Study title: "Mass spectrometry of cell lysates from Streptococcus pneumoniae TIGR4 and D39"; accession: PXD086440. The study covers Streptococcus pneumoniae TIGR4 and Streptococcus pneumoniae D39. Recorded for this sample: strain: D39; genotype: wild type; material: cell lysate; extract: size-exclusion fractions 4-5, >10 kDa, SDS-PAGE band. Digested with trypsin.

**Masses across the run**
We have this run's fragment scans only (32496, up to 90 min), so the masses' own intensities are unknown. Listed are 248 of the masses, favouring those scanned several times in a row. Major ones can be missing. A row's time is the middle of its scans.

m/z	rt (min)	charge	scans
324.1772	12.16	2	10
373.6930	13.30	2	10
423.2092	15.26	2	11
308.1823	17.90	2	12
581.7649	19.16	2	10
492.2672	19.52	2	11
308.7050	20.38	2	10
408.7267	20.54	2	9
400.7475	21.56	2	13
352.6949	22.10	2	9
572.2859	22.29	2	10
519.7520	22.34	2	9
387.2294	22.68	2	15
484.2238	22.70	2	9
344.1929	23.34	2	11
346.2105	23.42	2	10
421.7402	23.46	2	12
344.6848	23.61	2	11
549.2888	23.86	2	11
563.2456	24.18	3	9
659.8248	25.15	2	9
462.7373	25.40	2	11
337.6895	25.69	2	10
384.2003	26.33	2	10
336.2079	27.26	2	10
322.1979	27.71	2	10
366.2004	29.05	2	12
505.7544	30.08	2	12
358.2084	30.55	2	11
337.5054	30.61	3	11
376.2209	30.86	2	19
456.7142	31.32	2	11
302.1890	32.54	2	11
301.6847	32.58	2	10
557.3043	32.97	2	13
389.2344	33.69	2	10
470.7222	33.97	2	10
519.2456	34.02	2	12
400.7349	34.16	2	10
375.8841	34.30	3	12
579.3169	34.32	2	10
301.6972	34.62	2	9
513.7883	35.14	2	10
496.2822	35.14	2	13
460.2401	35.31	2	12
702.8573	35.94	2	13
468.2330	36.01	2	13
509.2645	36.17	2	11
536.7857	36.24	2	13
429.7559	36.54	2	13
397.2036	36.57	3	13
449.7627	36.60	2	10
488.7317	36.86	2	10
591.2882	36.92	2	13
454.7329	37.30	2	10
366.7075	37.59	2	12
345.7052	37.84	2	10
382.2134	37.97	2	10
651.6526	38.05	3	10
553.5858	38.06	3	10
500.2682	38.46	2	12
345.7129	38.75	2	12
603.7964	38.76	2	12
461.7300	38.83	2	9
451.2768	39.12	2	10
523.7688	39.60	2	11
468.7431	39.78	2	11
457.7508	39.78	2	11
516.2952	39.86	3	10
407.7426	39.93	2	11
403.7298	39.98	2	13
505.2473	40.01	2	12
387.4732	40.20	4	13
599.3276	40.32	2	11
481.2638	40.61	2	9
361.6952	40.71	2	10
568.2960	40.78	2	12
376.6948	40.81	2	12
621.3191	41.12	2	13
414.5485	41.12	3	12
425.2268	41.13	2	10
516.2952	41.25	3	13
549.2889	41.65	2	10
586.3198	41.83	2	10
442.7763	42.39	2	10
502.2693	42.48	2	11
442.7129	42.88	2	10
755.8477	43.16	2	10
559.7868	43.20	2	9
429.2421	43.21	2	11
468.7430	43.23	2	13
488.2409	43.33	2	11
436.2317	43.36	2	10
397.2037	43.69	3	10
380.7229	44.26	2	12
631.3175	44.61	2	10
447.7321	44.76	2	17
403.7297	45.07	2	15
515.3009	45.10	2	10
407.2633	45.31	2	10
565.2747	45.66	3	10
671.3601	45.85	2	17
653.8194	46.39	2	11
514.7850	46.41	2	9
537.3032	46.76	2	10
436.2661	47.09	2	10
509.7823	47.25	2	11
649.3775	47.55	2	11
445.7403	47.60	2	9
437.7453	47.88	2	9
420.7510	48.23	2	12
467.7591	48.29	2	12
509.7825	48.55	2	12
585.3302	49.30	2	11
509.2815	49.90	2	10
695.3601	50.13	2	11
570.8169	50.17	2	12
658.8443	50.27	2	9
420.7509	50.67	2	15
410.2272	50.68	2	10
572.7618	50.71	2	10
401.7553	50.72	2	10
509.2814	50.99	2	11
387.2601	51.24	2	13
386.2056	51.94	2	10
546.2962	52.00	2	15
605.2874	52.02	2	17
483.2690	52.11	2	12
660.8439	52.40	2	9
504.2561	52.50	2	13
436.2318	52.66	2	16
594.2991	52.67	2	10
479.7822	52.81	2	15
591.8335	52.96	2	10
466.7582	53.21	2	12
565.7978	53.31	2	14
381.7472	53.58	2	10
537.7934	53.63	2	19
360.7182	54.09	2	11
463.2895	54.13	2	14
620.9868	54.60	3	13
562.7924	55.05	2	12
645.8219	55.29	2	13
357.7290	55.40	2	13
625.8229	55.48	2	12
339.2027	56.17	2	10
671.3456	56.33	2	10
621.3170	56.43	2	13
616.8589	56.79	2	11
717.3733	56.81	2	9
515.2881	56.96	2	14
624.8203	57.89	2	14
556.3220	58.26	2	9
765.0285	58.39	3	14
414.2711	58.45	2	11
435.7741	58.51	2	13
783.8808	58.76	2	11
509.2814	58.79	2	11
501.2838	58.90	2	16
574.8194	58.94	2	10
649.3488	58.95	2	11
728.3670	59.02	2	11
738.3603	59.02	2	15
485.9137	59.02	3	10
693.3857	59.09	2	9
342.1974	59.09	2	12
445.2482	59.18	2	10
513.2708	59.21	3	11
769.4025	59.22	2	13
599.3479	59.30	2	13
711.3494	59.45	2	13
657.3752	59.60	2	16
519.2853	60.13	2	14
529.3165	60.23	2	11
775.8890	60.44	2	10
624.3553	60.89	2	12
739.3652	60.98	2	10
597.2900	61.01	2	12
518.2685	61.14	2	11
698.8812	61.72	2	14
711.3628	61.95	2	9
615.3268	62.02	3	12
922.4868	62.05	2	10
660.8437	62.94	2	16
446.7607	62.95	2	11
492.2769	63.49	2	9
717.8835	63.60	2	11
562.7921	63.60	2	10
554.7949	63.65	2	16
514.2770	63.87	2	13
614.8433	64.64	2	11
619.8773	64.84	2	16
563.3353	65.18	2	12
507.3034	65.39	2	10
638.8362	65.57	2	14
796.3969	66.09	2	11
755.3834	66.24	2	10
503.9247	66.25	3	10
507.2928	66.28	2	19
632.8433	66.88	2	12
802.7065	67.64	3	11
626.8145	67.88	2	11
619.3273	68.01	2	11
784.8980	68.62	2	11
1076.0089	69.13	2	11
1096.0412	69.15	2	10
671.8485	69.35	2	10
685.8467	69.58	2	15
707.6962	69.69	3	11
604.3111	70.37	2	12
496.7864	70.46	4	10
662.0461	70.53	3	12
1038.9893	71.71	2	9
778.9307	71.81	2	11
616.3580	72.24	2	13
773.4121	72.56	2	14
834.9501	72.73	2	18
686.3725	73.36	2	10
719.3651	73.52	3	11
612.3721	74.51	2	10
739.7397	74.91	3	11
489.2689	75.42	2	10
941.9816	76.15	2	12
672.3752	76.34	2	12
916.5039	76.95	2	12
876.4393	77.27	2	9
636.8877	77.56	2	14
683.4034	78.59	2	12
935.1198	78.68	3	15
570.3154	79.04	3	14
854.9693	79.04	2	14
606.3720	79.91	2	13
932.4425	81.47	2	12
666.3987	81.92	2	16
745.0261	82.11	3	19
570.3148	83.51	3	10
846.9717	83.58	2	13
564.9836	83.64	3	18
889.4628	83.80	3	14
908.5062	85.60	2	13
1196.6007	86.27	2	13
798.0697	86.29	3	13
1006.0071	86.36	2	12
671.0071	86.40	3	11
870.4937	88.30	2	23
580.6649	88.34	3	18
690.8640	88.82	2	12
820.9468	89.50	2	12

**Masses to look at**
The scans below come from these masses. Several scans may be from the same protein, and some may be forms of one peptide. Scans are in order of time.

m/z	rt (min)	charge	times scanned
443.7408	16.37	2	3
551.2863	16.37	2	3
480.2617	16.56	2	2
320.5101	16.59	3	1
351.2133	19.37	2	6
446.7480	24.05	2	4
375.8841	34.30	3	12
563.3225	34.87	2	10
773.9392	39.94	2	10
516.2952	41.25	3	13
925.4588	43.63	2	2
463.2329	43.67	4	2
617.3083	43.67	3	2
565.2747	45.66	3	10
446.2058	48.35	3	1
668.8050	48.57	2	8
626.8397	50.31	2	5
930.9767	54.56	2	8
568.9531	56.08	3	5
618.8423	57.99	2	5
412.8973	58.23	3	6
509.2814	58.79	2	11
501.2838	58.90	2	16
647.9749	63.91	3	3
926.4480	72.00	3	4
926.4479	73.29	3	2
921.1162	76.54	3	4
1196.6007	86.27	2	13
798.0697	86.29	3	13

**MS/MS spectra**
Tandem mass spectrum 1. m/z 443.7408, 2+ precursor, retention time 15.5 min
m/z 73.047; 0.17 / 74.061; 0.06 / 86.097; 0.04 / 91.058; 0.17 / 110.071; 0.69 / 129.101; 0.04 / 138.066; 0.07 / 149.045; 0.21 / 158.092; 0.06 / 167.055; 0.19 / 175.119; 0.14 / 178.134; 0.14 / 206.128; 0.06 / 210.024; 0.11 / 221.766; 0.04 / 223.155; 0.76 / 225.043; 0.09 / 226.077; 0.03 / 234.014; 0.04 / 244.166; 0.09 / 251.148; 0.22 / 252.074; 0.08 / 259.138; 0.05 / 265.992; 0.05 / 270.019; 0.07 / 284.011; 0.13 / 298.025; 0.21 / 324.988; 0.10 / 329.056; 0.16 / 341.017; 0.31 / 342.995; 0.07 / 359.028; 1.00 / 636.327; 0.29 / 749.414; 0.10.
Shortlist:
* HISTTATR, probable
From: Protein translocase subunit SecA 1 (secA1, Q97PD6) (or a close relative)
What each peak is:
- 175.12: y1
- 636.33: y6
- 749.41: y7
- 251.15: b2
- 158.09: y1-NH3
- 259.14: y2-NH3
- 223.16: a2
- 74.06: imm(T)
- 86.10: imm(L/I)
- 110.07: imm(H)

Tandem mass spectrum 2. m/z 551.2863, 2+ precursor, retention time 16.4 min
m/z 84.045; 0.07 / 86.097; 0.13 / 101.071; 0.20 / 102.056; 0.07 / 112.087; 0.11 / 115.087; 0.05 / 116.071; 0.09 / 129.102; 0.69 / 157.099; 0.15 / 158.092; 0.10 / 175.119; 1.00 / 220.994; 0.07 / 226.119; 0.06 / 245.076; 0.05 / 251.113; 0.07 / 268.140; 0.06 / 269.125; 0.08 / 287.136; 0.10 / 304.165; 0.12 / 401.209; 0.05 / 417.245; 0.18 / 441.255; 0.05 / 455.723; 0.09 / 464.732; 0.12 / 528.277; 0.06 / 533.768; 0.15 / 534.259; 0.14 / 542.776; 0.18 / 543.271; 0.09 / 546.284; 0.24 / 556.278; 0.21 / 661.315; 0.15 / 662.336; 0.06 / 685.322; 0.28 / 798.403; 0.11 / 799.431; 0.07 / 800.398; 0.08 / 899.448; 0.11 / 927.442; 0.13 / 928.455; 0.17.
Shortlist:
* GVQRDEIER, confident
From: Elongation factor Tu (tuf, Q04N79)
What each peak is:
- 175.12: y1
- 304.17: y2
- 417.25: y3
- 546.28: y4
- 661.32: y5
- 157.10: b2
- 441.26: b4
- 556.28: b5
- 685.32: b6
- 798.40: b7
- 927.44: b8
- 158.09: y1-NH3
- 287.14: y2-NH3
- 528.28: y4-H2O
- 800.40: y6-NH3
- 928.46: y7-NH3
- 464.73: y7-NH3++
- 455.72: b8-NH3++
- 129.10: a2
- 899.45: a8
- 542.78: parent-NH3++
- 245.08: internal DE
- 84.05: imm(E-H2O)
- 86.10: imm(L/I)
- 101.07: imm(Q)
- 102.06: imm(E)
- 112.09: imm(R-NH3)

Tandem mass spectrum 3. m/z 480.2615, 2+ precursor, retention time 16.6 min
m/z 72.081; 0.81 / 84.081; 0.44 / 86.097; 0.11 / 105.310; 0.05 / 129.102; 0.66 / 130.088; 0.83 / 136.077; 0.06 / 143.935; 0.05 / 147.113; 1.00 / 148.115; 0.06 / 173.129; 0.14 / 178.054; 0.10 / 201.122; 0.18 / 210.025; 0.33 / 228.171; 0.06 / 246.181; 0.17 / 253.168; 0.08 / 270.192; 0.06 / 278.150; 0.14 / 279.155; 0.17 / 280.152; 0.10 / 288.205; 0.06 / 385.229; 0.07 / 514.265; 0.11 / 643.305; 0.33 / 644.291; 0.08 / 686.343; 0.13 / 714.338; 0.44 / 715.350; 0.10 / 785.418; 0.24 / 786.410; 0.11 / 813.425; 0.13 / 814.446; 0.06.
Shortlist:
* LRDEEAVK, confident
From: Protein translocase subunit SecA 1 (secA1, Q97PD6) (or a close relative)
What each peak is:
- 147.11: y1
- 246.18: y2
- 270.19: b2
- 514.27: b4
- 643.31: b5
- 714.34: b6
- 813.43: b7
- 129.10: y1-H2O
- 130.09: y1-NH3
- 228.17: y2-H2O
- 279.16: y5-H2O++
- 253.17: b2-NH3
- 686.34: a6
- 785.42: a7
- 72.08: imm(V)
- 84.08: imm(K-NH3)
- 86.10: imm(L/I)
- 148.12: y1 13C

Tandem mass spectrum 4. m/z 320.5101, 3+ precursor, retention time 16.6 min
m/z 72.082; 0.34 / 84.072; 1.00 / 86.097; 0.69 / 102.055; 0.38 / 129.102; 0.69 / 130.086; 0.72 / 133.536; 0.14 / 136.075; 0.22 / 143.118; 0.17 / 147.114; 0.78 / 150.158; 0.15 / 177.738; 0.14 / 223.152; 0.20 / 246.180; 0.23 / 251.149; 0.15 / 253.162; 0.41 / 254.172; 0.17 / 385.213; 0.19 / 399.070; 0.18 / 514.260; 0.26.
Same neutral mass as scan 3, in a different charge state and at about the same time. The peaks in common include that scan's b4, y1 and y2.
Shortlist:
* LRDEEAVK, confident
From: Protein translocase subunit SecA 1 (secA1, Q97PD6) (or a close relative)
What each peak is:
- 147.11: y1
- 246.18: y2
- 385.21: b3
- 514.26: b4
- 129.10: y1-H2O
- 130.09: y1-NH3
- 253.16: b2-NH3
- 72.08: imm(V)
- 86.10: imm(L/I)
- 102.06: imm(E)

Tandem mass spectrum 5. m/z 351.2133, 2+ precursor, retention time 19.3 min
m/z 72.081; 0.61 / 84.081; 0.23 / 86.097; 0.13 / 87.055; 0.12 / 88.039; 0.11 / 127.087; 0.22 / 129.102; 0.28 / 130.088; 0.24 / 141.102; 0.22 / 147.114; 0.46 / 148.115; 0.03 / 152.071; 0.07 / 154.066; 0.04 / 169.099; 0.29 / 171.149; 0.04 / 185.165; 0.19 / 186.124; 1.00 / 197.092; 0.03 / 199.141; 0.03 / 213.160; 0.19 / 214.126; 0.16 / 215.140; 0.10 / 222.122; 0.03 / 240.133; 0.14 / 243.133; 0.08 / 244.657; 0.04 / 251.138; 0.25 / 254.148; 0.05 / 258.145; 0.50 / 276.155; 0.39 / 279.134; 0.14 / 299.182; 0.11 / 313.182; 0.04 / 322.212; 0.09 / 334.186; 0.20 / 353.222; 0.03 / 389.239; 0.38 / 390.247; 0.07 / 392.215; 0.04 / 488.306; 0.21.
Shortlist: no peptide assigned

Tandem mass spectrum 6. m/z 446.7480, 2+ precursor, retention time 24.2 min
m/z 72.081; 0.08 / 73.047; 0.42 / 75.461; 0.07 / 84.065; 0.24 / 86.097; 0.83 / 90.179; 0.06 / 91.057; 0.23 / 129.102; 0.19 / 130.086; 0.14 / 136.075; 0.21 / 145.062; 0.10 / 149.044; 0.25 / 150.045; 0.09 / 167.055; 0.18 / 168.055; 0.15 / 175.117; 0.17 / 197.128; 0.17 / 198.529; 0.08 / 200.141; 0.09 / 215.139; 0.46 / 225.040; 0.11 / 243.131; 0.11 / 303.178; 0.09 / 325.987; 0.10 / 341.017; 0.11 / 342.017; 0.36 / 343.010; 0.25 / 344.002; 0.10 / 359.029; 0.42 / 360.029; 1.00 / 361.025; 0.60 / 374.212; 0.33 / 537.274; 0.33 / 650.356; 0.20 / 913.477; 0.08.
Shortlist:
* EIIYAQR, confident
From: Protein translocase subunit SecA 1 (secA1, Q97PD6) (or a close relative)
What each peak is:
- 175.12: y1
- 303.18: y2
- 374.21: y3
- 537.27: y4
- 650.36: y5
- 243.13: b2
- 215.14: a2
- 86.10: imm(L/I)
- 136.08: imm(Y)

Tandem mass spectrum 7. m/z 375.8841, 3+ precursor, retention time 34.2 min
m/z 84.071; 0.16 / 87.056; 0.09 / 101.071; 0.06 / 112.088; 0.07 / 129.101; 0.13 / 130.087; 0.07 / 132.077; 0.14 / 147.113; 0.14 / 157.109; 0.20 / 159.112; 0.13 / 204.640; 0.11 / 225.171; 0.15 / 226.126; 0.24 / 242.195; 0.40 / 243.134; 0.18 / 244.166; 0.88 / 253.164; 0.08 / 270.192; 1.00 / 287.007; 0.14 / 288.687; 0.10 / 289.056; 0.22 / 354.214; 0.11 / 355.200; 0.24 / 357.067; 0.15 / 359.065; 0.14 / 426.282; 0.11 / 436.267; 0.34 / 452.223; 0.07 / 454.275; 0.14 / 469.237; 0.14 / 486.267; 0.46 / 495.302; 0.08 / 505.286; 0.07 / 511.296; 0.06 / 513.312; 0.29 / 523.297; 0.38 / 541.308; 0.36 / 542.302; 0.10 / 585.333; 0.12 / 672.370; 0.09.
Shortlist:
* RLPSSVNQPK, confident
From: Elongation factor Tu (tuf, Q04N79)
What each peak is:
- 147.11: y1
- 244.17: y2
- 486.27: y4
- 585.33: y5
- 672.37: y6
- 270.19: b2
- 454.28: b4
- 541.31: b5
- 129.10: y1-H2O
- 130.09: y1-NH3
- 354.21: y3-H2O
- 355.20: y3-NH3
- 469.24: y4-NH3
- 253.16: b2-NH3
- 436.27: b4-H2O
- 523.30: b5-H2O
- 242.20: a2
- 426.28: a4
- 513.31: a5
- 87.06: imm(N)
- 101.07: imm(Q)
- 112.09: imm(R-NH3)

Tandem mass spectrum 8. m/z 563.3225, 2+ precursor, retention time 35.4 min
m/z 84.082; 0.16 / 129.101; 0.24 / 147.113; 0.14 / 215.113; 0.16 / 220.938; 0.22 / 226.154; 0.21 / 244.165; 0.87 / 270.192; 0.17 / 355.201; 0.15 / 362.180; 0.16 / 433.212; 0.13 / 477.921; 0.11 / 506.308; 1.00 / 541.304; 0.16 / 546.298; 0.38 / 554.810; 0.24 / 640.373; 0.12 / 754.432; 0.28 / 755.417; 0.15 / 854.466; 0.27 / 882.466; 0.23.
Same neutral mass as scan 7, in a different charge state. The peaks in common include that scan's b2, b5, y1 and y2.
Shortlist:
* RLPSSVNQPK, confident
From: Elongation factor Tu (tuf, Q04N79)
What each peak is:
- 147.11: y1
- 244.17: y2
- 270.19: b2
- 541.30: b5
- 640.37: b6
- 754.43: b7
- 882.47: b8
- 129.10: y1-H2O
- 226.15: y2-H2O
- 355.20: y3-NH3
- 554.81: parent-NH3++
- 84.08: imm(K-NH3)

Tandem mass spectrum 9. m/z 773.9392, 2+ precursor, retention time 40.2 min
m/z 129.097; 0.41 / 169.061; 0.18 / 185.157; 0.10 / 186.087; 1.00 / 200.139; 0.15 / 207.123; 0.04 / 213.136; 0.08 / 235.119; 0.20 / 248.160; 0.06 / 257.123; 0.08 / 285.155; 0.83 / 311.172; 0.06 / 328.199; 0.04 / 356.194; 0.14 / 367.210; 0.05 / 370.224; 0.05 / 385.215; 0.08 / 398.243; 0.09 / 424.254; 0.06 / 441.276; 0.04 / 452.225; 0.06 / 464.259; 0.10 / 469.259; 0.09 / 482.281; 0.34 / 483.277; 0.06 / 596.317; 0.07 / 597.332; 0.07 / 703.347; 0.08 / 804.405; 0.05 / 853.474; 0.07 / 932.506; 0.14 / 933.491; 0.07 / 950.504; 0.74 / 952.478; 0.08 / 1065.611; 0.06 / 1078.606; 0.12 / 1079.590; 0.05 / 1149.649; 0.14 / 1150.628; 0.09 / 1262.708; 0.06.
Shortlist:
* GQVIAKPGSINPHTK, confident
From: Elongation factor Tu (tuf, Q04N79)
What each peak is:
- 248.16: y2
- 385.22: y3
- 482.28: y4
- 596.32: y5
- 950.50: y9
- 1078.61: y10
- 1149.65: y11
- 1262.71: y12
- 186.09: b2
- 285.16: b3
- 398.24: b4
- 1065.61: b11
- 367.21: y3-H2O
- 464.26: y4-H2O
- 932.51: y9-H2O
- 933.49: y9-NH3
- 169.06: b2-NH3
- 200.14: internal AK
- 207.12: internal PH-CO
- 235.12: internal PH

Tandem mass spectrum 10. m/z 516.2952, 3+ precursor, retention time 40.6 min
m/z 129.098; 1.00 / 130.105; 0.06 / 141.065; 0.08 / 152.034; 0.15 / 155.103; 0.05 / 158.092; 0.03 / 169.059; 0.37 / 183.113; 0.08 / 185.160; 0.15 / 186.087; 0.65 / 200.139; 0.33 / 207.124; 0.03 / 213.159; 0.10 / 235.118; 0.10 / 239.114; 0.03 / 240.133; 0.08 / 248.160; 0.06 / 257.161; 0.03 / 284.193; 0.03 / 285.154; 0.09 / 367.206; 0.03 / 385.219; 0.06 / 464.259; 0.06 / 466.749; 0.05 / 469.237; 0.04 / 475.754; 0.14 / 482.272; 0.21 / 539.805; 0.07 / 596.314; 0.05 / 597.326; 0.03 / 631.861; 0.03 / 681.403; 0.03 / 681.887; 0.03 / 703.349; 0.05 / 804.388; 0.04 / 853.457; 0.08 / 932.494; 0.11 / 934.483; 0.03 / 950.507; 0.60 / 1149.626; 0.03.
The same neutral mass as scan 9, at another charge and at about the same time. Recurring here: that scan's b2, b3, y2, y3, y4, y5, y9 and y11.
Shortlist:
* GQVIAKPGSINPHTK, confident
From: Elongation factor Tu (tuf, Q04N79)
What each peak is:
- 248.16: y2
- 385.22: y3
- 482.27: y4
- 596.31: y5
- 853.46: y8
- 950.51: y9
- 475.75: y9++
- 539.81: y10++
- 1149.63: y11
- 631.86: y12++
- 681.40: y13++
- 186.09: b2
- 285.15: b3
- 367.21: y3-H2O
- 464.26: y4-H2O
- 932.49: y9-H2O
- 466.75: y9-H2O++
- 169.06: b2-NH3
- 158.09: a2
- 257.16: a3
- 200.14: internal AK
- 207.12: internal PH-CO
- 213.16: internal VI
- 235.12: internal PH
- 239.11: internal HT
- 469.24: internal PGSIN

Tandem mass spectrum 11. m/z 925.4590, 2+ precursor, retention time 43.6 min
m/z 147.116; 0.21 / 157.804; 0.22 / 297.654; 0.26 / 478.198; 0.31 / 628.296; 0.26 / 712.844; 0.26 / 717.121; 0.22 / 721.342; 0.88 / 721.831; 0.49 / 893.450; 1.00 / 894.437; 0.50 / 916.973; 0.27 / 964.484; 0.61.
Shortlist:
* RHYAHIDAPGHADYVK, probable
From: Elongation factor Tu (tuf, Q04N79)
What each peak is:
- 893.45: b7
- 964.48: b8
- 628.30: b11++
- 721.34: b13++

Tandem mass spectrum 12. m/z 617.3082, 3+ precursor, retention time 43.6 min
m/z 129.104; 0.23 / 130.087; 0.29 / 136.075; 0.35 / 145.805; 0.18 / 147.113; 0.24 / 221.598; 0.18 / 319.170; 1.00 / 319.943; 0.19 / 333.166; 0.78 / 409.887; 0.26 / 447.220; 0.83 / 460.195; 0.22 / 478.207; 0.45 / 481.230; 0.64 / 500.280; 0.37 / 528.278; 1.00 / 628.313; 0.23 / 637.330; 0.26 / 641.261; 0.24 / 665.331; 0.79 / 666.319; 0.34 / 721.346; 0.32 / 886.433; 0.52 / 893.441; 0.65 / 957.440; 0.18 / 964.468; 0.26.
Same neutral mass as scan 11, at another charge and at about the same time. The peaks in common include scan 11's b7, b8 and b13++.
Shortlist:
* RHYAHIDAPGHADYVK, probable
From: Elongation factor Tu (tuf, Q04N79)
What each peak is:
- 147.11: y1
- 886.43: y8
- 665.33: b5
- 333.17: b5++
- 893.44: b7
- 447.22: b7++
- 964.47: b8
- 628.31: b11++
- 721.35: b13++
- 129.10: y1-H2O
- 130.09: y1-NH3
- 637.33: a5
- 478.21: internal PGHAD
- 136.08: imm(Y)

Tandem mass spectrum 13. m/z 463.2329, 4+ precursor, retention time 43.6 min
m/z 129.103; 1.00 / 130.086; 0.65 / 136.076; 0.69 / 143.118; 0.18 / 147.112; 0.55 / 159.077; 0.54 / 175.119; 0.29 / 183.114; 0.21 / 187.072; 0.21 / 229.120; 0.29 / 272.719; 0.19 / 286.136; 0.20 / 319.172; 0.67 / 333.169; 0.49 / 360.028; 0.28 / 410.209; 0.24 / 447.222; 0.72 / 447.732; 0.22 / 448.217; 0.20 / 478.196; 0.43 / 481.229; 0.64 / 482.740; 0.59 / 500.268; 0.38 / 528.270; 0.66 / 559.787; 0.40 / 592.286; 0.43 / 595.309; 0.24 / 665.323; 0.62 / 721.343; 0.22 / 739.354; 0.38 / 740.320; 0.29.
Same neutral mass as scan 12, in a different charge state and at about the same time. Recurring here: scan 12's b5, b5++, b7++, b13++ and y1.
Shortlist:
* RHYAHIDAPGHADYVK, confident
From: Elongation factor Tu (tuf, Q04N79)
What each peak is:
- 147.11: y1
- 595.31: y5
- 229.12: b3++
- 528.27: b4
- 665.32: b5
- 333.17: b5++
- 447.22: b7++
- 482.74: b8++
- 559.79: b10++
- 721.34: b13++
- 481.23: b13+++
- 129.10: y1-H2O
- 130.09: y1-NH3
- 159.08: internal DA-CO
- 187.07: internal DA
- 136.08: imm(Y)

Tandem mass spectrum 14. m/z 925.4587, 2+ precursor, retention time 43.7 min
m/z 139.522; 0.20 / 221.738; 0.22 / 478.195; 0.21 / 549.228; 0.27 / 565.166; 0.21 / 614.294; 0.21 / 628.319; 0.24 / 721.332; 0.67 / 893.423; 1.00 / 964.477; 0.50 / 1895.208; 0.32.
The same neutral mass as scan 12, at another charge and at about the same time. Recurring here: scan 12's b7, b8, b11++ and b13++.
Shortlist:
* RHYAHIDAPGHADYVK, probable
From: Elongation factor Tu (tuf, Q04N79)
What each peak is:
- 893.42: b7
- 964.48: b8
- 628.32: b11++
- 721.33: b13++

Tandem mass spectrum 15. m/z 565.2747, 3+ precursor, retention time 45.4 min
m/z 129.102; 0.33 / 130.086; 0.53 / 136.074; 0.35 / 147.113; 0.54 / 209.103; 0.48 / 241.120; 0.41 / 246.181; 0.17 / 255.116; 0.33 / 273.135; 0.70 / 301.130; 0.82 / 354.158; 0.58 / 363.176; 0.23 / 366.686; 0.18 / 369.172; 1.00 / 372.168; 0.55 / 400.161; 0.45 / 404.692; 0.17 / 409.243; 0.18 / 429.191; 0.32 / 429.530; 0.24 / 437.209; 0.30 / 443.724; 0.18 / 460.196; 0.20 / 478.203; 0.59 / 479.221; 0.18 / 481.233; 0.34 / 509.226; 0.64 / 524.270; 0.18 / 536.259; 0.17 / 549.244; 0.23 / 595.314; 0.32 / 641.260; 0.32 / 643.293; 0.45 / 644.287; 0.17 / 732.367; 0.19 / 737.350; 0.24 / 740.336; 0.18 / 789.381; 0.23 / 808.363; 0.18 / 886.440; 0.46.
Relative to scan 13, the neutral mass is about 156.10 Da lighter. The peaks in common include scan 13's y1 and y5. Shifted by that mass, divided by the ion's charge: that scan's b4 to 372.17 (b3 here), b5 to 509.23 (b4 here), b5++ to 255.12 (b4++ here), b7++ to 369.17 (b6++ here), b8++ to 404.69 (b7++ here).
Shortlist:
* HYAHIDAPGHADYVK, confident
From: Elongation factor Tu (tuf, Q04N79)
What each peak is:
- 147.11: y1
- 246.18: y2
- 409.24: y3
- 524.27: y4
- 595.31: y5
- 732.37: y6
- 366.69: y6++
- 789.38: y7
- 886.44: y8
- 443.72: y8++
- 301.13: b2
- 372.17: b3
- 509.23: b4
- 255.12: b4++
- 369.17: b6++
- 808.36: b7
- 404.69: b7++
- 643.29: b12++
- 129.10: y1-H2O
- 130.09: y1-NH3
- 354.16: b3-H2O
- 273.14: a2
- 481.23: a4
- 209.10: internal AH
- 363.18: internal APGH
- 478.20: internal PGHAD
- 136.07: imm(Y)

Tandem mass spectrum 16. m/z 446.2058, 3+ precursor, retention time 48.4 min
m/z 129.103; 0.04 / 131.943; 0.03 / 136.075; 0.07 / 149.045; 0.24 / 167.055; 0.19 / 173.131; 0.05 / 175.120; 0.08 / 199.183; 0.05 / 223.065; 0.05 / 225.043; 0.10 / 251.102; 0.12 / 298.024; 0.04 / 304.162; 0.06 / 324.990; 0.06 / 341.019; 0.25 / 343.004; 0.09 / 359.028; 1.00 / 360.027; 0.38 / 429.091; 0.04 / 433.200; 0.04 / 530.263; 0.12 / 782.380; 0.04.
Shortlist:
* DYASIDAAPEER, probable
From: Elongation factor Tu (tuf, Q04N79)
What each peak is:
- 175.12: y1
- 304.16: y2
- 433.20: y3
- 530.26: y4
- 251.10: a2
- 136.08: imm(Y)

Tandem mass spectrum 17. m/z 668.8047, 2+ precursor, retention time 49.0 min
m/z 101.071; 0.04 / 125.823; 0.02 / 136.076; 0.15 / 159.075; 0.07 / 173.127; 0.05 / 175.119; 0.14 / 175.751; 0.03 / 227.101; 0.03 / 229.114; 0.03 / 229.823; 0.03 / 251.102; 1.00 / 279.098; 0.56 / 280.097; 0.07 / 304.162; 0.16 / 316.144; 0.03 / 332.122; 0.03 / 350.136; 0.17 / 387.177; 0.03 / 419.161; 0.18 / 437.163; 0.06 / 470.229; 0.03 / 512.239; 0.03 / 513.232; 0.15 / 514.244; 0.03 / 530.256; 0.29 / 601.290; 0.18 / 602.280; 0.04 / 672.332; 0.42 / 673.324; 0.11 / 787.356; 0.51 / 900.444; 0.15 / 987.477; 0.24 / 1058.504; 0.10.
The same neutral mass as scan 16, at another charge. The peaks in common include that scan's y1, y2 and y4.
Shortlist:
* DYASIDAAPEER, confident
From: Elongation factor Tu (tuf, Q04N79)
What each peak is:
- 175.12: y1
- 304.16: y2
- 530.26: y4
- 601.29: y5
- 672.33: y6
- 787.36: y7
- 900.44: y8
- 987.48: y9
- 1058.50: y10
- 279.10: b2
- 350.14: b3
- 437.16: b4
- 512.24: y4-H2O
- 513.23: y4-NH3
- 602.28: y11-H2O++
- 332.12: b3-H2O
- 419.16: b4-H2O
- 251.10: a2
- 159.08: internal AS
- 227.10: internal PE
- 136.08: imm(Y)

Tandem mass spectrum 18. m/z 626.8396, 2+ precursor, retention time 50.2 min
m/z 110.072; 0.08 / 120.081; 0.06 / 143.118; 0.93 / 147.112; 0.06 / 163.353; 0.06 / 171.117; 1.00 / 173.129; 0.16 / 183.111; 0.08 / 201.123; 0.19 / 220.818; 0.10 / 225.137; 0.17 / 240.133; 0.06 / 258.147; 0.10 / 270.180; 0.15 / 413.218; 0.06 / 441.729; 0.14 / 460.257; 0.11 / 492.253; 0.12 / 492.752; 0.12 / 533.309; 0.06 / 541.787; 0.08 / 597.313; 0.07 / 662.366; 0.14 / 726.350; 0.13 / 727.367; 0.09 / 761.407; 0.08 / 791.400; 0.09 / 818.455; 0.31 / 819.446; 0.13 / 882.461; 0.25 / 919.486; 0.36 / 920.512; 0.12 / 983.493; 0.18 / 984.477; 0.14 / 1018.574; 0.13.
Shortlist:
* AVVTGVEM[Oxidation]FRK, confident
From: Elongation factor Tu (tuf, Q04N79)
What each peak is:
- 147.11: y1
- 597.31: y4
- 726.35: y5
- 413.22: y6++
- 882.46: y7
- 441.73: y7++
- 983.49: y8
- 492.25: y8++
- 541.79: y9++
- 270.18: b3
- 818.46: y7-CH4SO
- 143.12: a2
- 240.13: internal VTG-H2O
- 258.15: internal VTG
- 120.08: imm(F)
- 492.75: y8++ 13C

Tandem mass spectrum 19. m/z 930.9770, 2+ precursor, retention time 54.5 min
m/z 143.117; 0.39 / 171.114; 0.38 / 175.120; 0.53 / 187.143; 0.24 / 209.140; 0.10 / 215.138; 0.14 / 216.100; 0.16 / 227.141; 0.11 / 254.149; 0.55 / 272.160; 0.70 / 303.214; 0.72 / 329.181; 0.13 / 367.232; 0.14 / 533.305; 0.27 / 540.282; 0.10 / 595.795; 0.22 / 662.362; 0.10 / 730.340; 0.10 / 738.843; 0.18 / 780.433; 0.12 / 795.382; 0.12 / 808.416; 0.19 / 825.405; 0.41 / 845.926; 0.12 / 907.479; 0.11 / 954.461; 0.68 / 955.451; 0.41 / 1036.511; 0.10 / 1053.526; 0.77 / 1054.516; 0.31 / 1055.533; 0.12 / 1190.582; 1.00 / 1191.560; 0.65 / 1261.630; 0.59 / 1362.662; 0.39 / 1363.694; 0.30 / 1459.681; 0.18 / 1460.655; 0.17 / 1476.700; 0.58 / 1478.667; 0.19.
Shortlist:
* GITINTAHVEYETEKR, confident
From: Elongation factor Tu (tuf, Q04N79)
What each peak is:
- 175.12: y1
- 303.21: y2
- 533.31: y4
- 825.41: y6
- 954.46: y7
- 1053.53: y8
- 1190.58: y9
- 595.80: y9++
- 1261.63: y10
- 1362.66: y11
- 1476.70: y12
- 738.84: y12++
- 845.93: y14++
- 171.11: b2
- 272.16: b3
- 808.42: b8
- 1036.51: y8-NH3
- 1459.68: y12-NH3
- 730.34: y12-NH3++
- 254.15: b3-H2O
- 367.23: b4-H2O
- 143.12: a2
- 780.43: a8
- 187.14: internal IT-CO
- 215.14: internal IT
- 216.10: internal NT
- 329.18: internal TIN

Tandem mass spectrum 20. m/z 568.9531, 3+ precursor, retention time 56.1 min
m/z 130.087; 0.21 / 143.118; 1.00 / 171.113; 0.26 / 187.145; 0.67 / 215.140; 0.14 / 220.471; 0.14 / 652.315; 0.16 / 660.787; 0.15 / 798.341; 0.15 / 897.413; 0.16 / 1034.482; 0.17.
Relative to scan 19, the neutral mass is about 156.10 Da lighter. The peaks in common include that scan's b2. Shifted by that mass: scan 19's y7 to 798.34 (y6 here), y8 to 897.41 (y7 here), y9 to 1034.48 (y8 here).
Shortlist:
* GITINTAHVEYETEK, probable
From: Elongation factor Tu (tuf, Q04N79)
What each peak is:
- 798.34: y6
- 897.41: y7
- 1034.48: y8
- 171.11: b2
- 130.09: y1-NH3
- 143.12: a2
- 187.15: internal IT-CO
- 215.14: internal IT

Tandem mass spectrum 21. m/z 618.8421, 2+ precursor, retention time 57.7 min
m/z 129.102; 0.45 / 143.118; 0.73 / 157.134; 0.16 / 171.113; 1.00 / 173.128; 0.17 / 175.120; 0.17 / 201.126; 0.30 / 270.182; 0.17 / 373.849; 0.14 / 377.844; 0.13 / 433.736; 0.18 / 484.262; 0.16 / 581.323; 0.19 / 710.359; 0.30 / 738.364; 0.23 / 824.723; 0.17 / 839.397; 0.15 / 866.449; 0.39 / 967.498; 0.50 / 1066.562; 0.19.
Compared with scan 18, the neutral mass is about 16.00 Da lighter. The peaks in common include scan 18's b3. Shifted by that mass, divided by the ion's charge: that scan's y4 to 581.32, y5 to 710.36, y7 to 866.45, y7++ to 433.74, y8 to 967.50.
Shortlist:
* AVVTGVEMFRK, confident
From: Elongation factor Tu (tuf, Q04N79)
What each peak is:
- 581.32: y4
- 710.36: y5
- 866.45: y7
- 433.74: y7++
- 967.50: y8
- 484.26: y8++
- 1066.56: y9
- 171.11: b2
- 270.18: b3
- 129.10: y1-H2O
- 143.12: a2

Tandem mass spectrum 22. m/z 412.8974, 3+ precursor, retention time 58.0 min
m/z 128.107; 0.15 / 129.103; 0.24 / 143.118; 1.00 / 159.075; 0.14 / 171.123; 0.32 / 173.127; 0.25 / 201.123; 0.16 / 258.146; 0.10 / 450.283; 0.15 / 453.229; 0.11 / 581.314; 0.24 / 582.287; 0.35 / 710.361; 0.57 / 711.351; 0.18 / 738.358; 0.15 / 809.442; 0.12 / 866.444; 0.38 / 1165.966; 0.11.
Same neutral mass as scan 21, in a different charge state and at about the same time. Recurring here: that scan's y4, y5 and y7.
Shortlist:
* AVVTGVEMFRK, confident
From: Elongation factor Tu (tuf, Q04N79)
What each peak is:
- 450.28: y3
- 581.31: y4
- 710.36: y5
- 809.44: y6
- 866.44: y7
- 129.10: y1-H2O
- 143.12: a2
- 159.08: internal TG
- 173.13: internal VT-CO
- 201.12: internal VT
- 258.15: internal VTG

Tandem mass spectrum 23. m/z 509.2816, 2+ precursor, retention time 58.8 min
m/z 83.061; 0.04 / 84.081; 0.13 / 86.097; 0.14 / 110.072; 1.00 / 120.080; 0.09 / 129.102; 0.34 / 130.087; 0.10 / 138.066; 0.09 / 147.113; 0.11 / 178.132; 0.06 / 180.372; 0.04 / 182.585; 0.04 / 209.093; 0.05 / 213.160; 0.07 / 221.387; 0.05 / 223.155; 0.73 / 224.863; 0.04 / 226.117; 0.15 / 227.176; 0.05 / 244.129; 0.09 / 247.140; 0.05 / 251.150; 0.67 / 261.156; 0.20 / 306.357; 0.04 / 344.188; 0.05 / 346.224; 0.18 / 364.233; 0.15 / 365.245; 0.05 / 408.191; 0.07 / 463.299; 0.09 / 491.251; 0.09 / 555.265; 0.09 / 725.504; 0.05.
Shortlist:
* HLIVFM[Oxidation]NK, confident
From: Elongation factor Tu (tuf, Q04N79)
What each peak is:
- 147.11: y1
- 261.16: y2
- 408.19: y3
- 555.27: y4
- 251.15: b2
- 364.23: b3
- 463.30: b4
- 129.10: y1-H2O
- 130.09: y1-NH3
- 244.13: y2-NH3
- 346.22: b3-H2O
- 223.16: a2
- 213.16: internal IV
- 227.18: internal LI
- 84.08: imm(K-NH3)
- 86.10: imm(L/I)
- 110.07: imm(H)
- 120.08: imm(F)

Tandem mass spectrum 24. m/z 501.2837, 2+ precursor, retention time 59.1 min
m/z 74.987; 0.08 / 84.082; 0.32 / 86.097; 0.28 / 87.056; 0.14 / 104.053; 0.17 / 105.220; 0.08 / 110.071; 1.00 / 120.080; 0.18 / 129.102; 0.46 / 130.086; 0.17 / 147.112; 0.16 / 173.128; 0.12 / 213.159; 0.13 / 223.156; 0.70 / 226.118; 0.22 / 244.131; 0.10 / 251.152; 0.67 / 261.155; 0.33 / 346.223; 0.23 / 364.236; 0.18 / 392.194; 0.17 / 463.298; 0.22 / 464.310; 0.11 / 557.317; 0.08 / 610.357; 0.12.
Against scan 23, the neutral mass is about 16.00 Da lighter. Recurring here: that scan's b2, b3, b4, y1 and y2. Moved by the same mass: scan 23's y3 to 392.19.
Shortlist:
* HLIVFMNK, confident
From: Elongation factor Tu (tuf, Q04N79)
What each peak is:
- 147.11: y1
- 261.16: y2
- 392.19: y3
- 251.15: b2
- 364.24: b3
- 463.30: b4
- 129.10: y1-H2O
- 130.09: y1-NH3
- 244.13: y2-NH3
- 346.22: b3-H2O
- 223.16: a2
- 213.16: internal IV
- 84.08: imm(K-NH3)
- 86.10: imm(L/I)
- 87.06: imm(N)
- 104.05: imm(M)
- 110.07: imm(H)
- 120.08: imm(F)

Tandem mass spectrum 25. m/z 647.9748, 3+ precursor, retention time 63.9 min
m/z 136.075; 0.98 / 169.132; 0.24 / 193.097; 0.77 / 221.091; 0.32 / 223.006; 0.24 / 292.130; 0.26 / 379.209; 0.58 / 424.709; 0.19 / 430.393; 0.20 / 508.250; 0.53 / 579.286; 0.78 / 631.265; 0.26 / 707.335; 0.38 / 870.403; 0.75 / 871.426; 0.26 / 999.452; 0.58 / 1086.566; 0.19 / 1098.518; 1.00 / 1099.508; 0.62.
Shortlist:
* GYAQNNPVVEYQAEGFR, confident
From: Protein translocase subunit SecA 1 (secA1, Q97PD6) (or a close relative)
What each peak is:
- 379.21: y3
- 508.25: y4
- 579.29: y5
- 707.34: y6
- 870.40: y7
- 999.45: y8
- 1098.52: y9
- 221.09: b2
- 292.13: b3
- 193.10: a2
- 136.08: imm(Y)

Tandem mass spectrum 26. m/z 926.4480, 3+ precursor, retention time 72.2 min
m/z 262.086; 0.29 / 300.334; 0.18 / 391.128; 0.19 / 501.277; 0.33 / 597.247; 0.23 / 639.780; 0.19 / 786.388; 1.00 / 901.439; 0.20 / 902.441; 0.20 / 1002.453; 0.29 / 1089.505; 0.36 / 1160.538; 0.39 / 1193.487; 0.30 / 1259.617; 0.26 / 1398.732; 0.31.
Shortlist:
* NM[Oxidation]ITGAAQM[Oxidation]DGAILVVASTDGPMPQTR, probable
From: Elongation factor Tu (tuf, Q04N79)
What each peak is:
- 501.28: y4
- 786.39: y7
- 1002.45: y9
- 1089.51: y10
- 1160.54: y11
- 1259.62: y12
- 262.09: b2
- 1193.49: b12
- 391.13: internal QM[Oxidation]D

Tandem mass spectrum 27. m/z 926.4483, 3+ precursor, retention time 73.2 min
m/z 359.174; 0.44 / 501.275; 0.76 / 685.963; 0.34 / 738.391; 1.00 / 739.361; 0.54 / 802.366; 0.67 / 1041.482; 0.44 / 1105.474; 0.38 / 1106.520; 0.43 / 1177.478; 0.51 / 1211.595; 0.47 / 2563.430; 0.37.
Shortlist:
* NMITGAAQM[Oxidation]DGAILVVASTDGPM[Oxidation]PQTR, possible
* NM[Oxidation]ITGAAQMDGAILVVASTDGPM[Oxidation]PQTR, unlikely
From: Elongation factor Tu (tuf, Q04N79), if the peptide is right
What each peak is under the best match:
- 501.28: y4
- 1105.47: y10
- 359.17: b3
- 1177.48: b12
- 738.39: y7-CH4SO
- 1211.60: y12-CH4SO

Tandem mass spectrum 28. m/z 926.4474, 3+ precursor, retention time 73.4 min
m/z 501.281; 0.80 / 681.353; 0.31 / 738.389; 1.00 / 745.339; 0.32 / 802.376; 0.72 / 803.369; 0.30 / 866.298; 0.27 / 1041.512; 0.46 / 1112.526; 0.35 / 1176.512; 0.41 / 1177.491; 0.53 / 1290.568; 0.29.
Shortlist:
* NM[Oxidation]ITGAAQMDGAILVVASTDGPM[Oxidation]PQTR, possible
* NMITGAAQM[Oxidation]DGAILVVASTDGPM[Oxidation]PQTR, unlikely
From: Elongation factor Tu (tuf, Q04N79), if the peptide is right
What each peak is under the best match:
- 501.28: y4
- 802.38: y7
- 1176.51: y11
- 803.37: b8
- 1177.49: b12
- 1290.57: b13
- 1112.53: y11-CH4SO

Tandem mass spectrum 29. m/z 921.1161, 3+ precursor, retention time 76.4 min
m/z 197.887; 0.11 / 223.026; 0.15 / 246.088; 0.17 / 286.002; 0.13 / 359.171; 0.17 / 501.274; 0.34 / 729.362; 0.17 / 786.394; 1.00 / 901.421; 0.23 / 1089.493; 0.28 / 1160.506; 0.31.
Against scan 26, the neutral mass is about 16.00 Da lighter. Recurring here: scan 26's y4, y7 and y10. Shifted by that mass: scan 26's b2 to 246.09.
Shortlist:
* NMITGAAQM[Oxidation]DGAILVVASTDGPMPQTR, probable
From: Elongation factor Tu (tuf, Q04N79)
What each peak is:
- 501.27: y4
- 729.36: y6
- 786.39: y7
- 901.42: y8
- 1089.49: y10
- 1160.51: y11
- 246.09: b2
- 359.17: b3

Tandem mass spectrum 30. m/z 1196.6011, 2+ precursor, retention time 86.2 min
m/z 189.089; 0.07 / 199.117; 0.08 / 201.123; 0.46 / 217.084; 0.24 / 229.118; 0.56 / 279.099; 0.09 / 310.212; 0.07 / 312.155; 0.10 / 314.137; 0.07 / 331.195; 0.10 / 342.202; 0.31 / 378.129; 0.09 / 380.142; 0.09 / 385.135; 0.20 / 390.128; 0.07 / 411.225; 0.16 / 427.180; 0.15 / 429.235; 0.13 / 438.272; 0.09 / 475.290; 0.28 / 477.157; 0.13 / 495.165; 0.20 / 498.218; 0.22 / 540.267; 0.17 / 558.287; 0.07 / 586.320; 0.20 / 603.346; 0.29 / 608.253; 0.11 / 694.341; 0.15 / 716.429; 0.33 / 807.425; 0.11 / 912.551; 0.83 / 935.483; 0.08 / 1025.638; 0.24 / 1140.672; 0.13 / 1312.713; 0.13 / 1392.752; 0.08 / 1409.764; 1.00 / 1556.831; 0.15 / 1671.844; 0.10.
Shortlist:
* DLLSEYDFPGDDLPVIQGSALK, confident
From: Elongation factor Tu (tuf, Q04N79)
What each peak is:
- 475.29: y5
- 603.35: y6
- 716.43: y7
- 912.55: y9
- 1025.64: y10
- 1140.67: y11
- 1312.71: y13
- 1409.76: y14
- 1556.83: y15
- 1671.84: y16
- 229.12: b2
- 342.20: b3
- 429.24: b4
- 586.32: y6-NH3
- 411.23: b4-H2O
- 540.27: b5-H2O
- 201.12: a2
- 189.09: internal SE-CO
- 217.08: internal SE
- 279.10: internal YD
- 310.21: internal LPV
- 380.14: internal SEY
- 385.14: internal PGDD
- 438.27: internal PVIQ
- 498.22: internal PGDDL

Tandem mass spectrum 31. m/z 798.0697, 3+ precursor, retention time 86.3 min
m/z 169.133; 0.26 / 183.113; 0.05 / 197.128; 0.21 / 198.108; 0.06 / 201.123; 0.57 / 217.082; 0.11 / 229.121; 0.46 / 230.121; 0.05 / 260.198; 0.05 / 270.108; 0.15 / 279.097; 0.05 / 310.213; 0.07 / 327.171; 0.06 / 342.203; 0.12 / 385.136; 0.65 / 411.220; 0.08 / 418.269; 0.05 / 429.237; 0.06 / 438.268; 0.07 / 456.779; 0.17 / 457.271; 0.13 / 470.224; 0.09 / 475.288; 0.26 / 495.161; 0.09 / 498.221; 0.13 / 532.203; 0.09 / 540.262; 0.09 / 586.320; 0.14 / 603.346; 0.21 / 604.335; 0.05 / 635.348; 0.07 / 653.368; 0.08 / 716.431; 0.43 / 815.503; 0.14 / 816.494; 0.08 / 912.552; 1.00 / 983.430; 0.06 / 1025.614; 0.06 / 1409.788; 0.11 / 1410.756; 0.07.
Same neutral mass as scan 30, in a different charge state and at about the same time. Shared peaks include that scan's b2, b3, b4, y5, y6, y7, y9 and y14.
Shortlist:
* DLLSEYDFPGDDLPVIQGSALK, confident
From: Elongation factor Tu (tuf, Q04N79)
What each peak is:
- 260.20: y2
- 418.27: y4
- 475.29: y5
- 603.35: y6
- 716.43: y7
- 815.50: y8
- 912.55: y9
- 456.78: y9++
- 1409.79: y14
- 229.12: b2
- 342.20: b3
- 429.24: b4
- 983.43: b8
- 457.27: y5-H2O
- 586.32: y6-NH3
- 411.22: b4-H2O
- 540.26: b5-H2O
- 201.12: a2
- 169.13: internal PV-CO
- 197.13: internal PV
- 217.08: internal SE
- 270.11: internal PGD
- 279.10: internal YD
- 310.21: internal LPV
- 385.14: internal PGDD
- 438.27: internal PVIQ
- 498.22: internal PGDDL

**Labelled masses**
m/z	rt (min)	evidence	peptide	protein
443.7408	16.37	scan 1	HISTTATR	secA1 (or a close relative)
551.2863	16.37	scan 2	GVQRDEIER	tuf
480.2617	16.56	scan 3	LRDEEAVK	secA1 (or a close relative)
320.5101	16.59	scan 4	LRDEEAVK	secA1 (or a close relative)
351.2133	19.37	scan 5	unlabelled	-
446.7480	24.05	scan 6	EIIYAQR	secA1 (or a close relative)
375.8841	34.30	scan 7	RLPSSVNQPK	tuf
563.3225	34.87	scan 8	RLPSSVNQPK	tuf
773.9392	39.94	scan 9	GQVIAKPGSINPHTK	tuf
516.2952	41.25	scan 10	GQVIAKPGSINPHTK	tuf
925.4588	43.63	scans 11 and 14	RHYAHIDAPGHADYVK	tuf
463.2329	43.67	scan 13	RHYAHIDAPGHADYVK	tuf
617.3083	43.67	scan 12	RHYAHIDAPGHADYVK	tuf
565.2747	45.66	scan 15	HYAHIDAPGHADYVK	tuf
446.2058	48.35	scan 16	DYASIDAAPEER	tuf
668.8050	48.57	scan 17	DYASIDAAPEER	tuf
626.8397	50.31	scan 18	AVVTGVEM[Oxidation]FRK	tuf
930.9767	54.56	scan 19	GITINTAHVEYETEKR	tuf
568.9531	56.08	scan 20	GITINTAHVEYETEK	tuf
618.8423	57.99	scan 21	AVVTGVEMFRK	tuf
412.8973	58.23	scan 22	AVVTGVEMFRK	tuf
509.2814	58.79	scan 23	HLIVFM[Oxidation]NK	tuf
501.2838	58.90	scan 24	HLIVFMNK	tuf
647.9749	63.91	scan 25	GYAQNNPVVEYQAEGFR	secA1 (or a close relative)
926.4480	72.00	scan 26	NM[Oxidation]ITGAAQM[Oxidation]DGAILVVASTDGPMPQTR	tuf
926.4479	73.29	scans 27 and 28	NMITGAAQM[Oxidation]DGAILVVASTDGPM[Oxidation]PQTR (uncertain)	tuf, if the peptide is right
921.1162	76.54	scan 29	NMITGAAQM[Oxidation]DGAILVVASTDGPMPQTR	tuf
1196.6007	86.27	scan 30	DLLSEYDFPGDDLPVIQGSALK	tuf
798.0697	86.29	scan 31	DLLSEYDFPGDDLPVIQGSALK	tuf

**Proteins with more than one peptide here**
- Scans 1, 3, 4, 6 and 25: 4 peptides of Protein translocase subunit SecA 1 (secA1, Q97PD6). These scans cover residues 608-614, 701-708, 741-757 and 790-797 of its 837 residues. Each could also come from a close relative.
- Scans 2, 7, 8, 9, 10, 11, 12, 13, 14, 15, 16, 17, 18, 19, 20, 21, 22, 23, 24, 26, 29, 30 and 31: 12 peptides of Elongation factor Tu (tuf, Q04N79). These scans cover residues 39-60, 63-120, 133-140, 159-180, 258-268 and 285-308 of its 398 residues. Scans 27 and 28 may belong here too.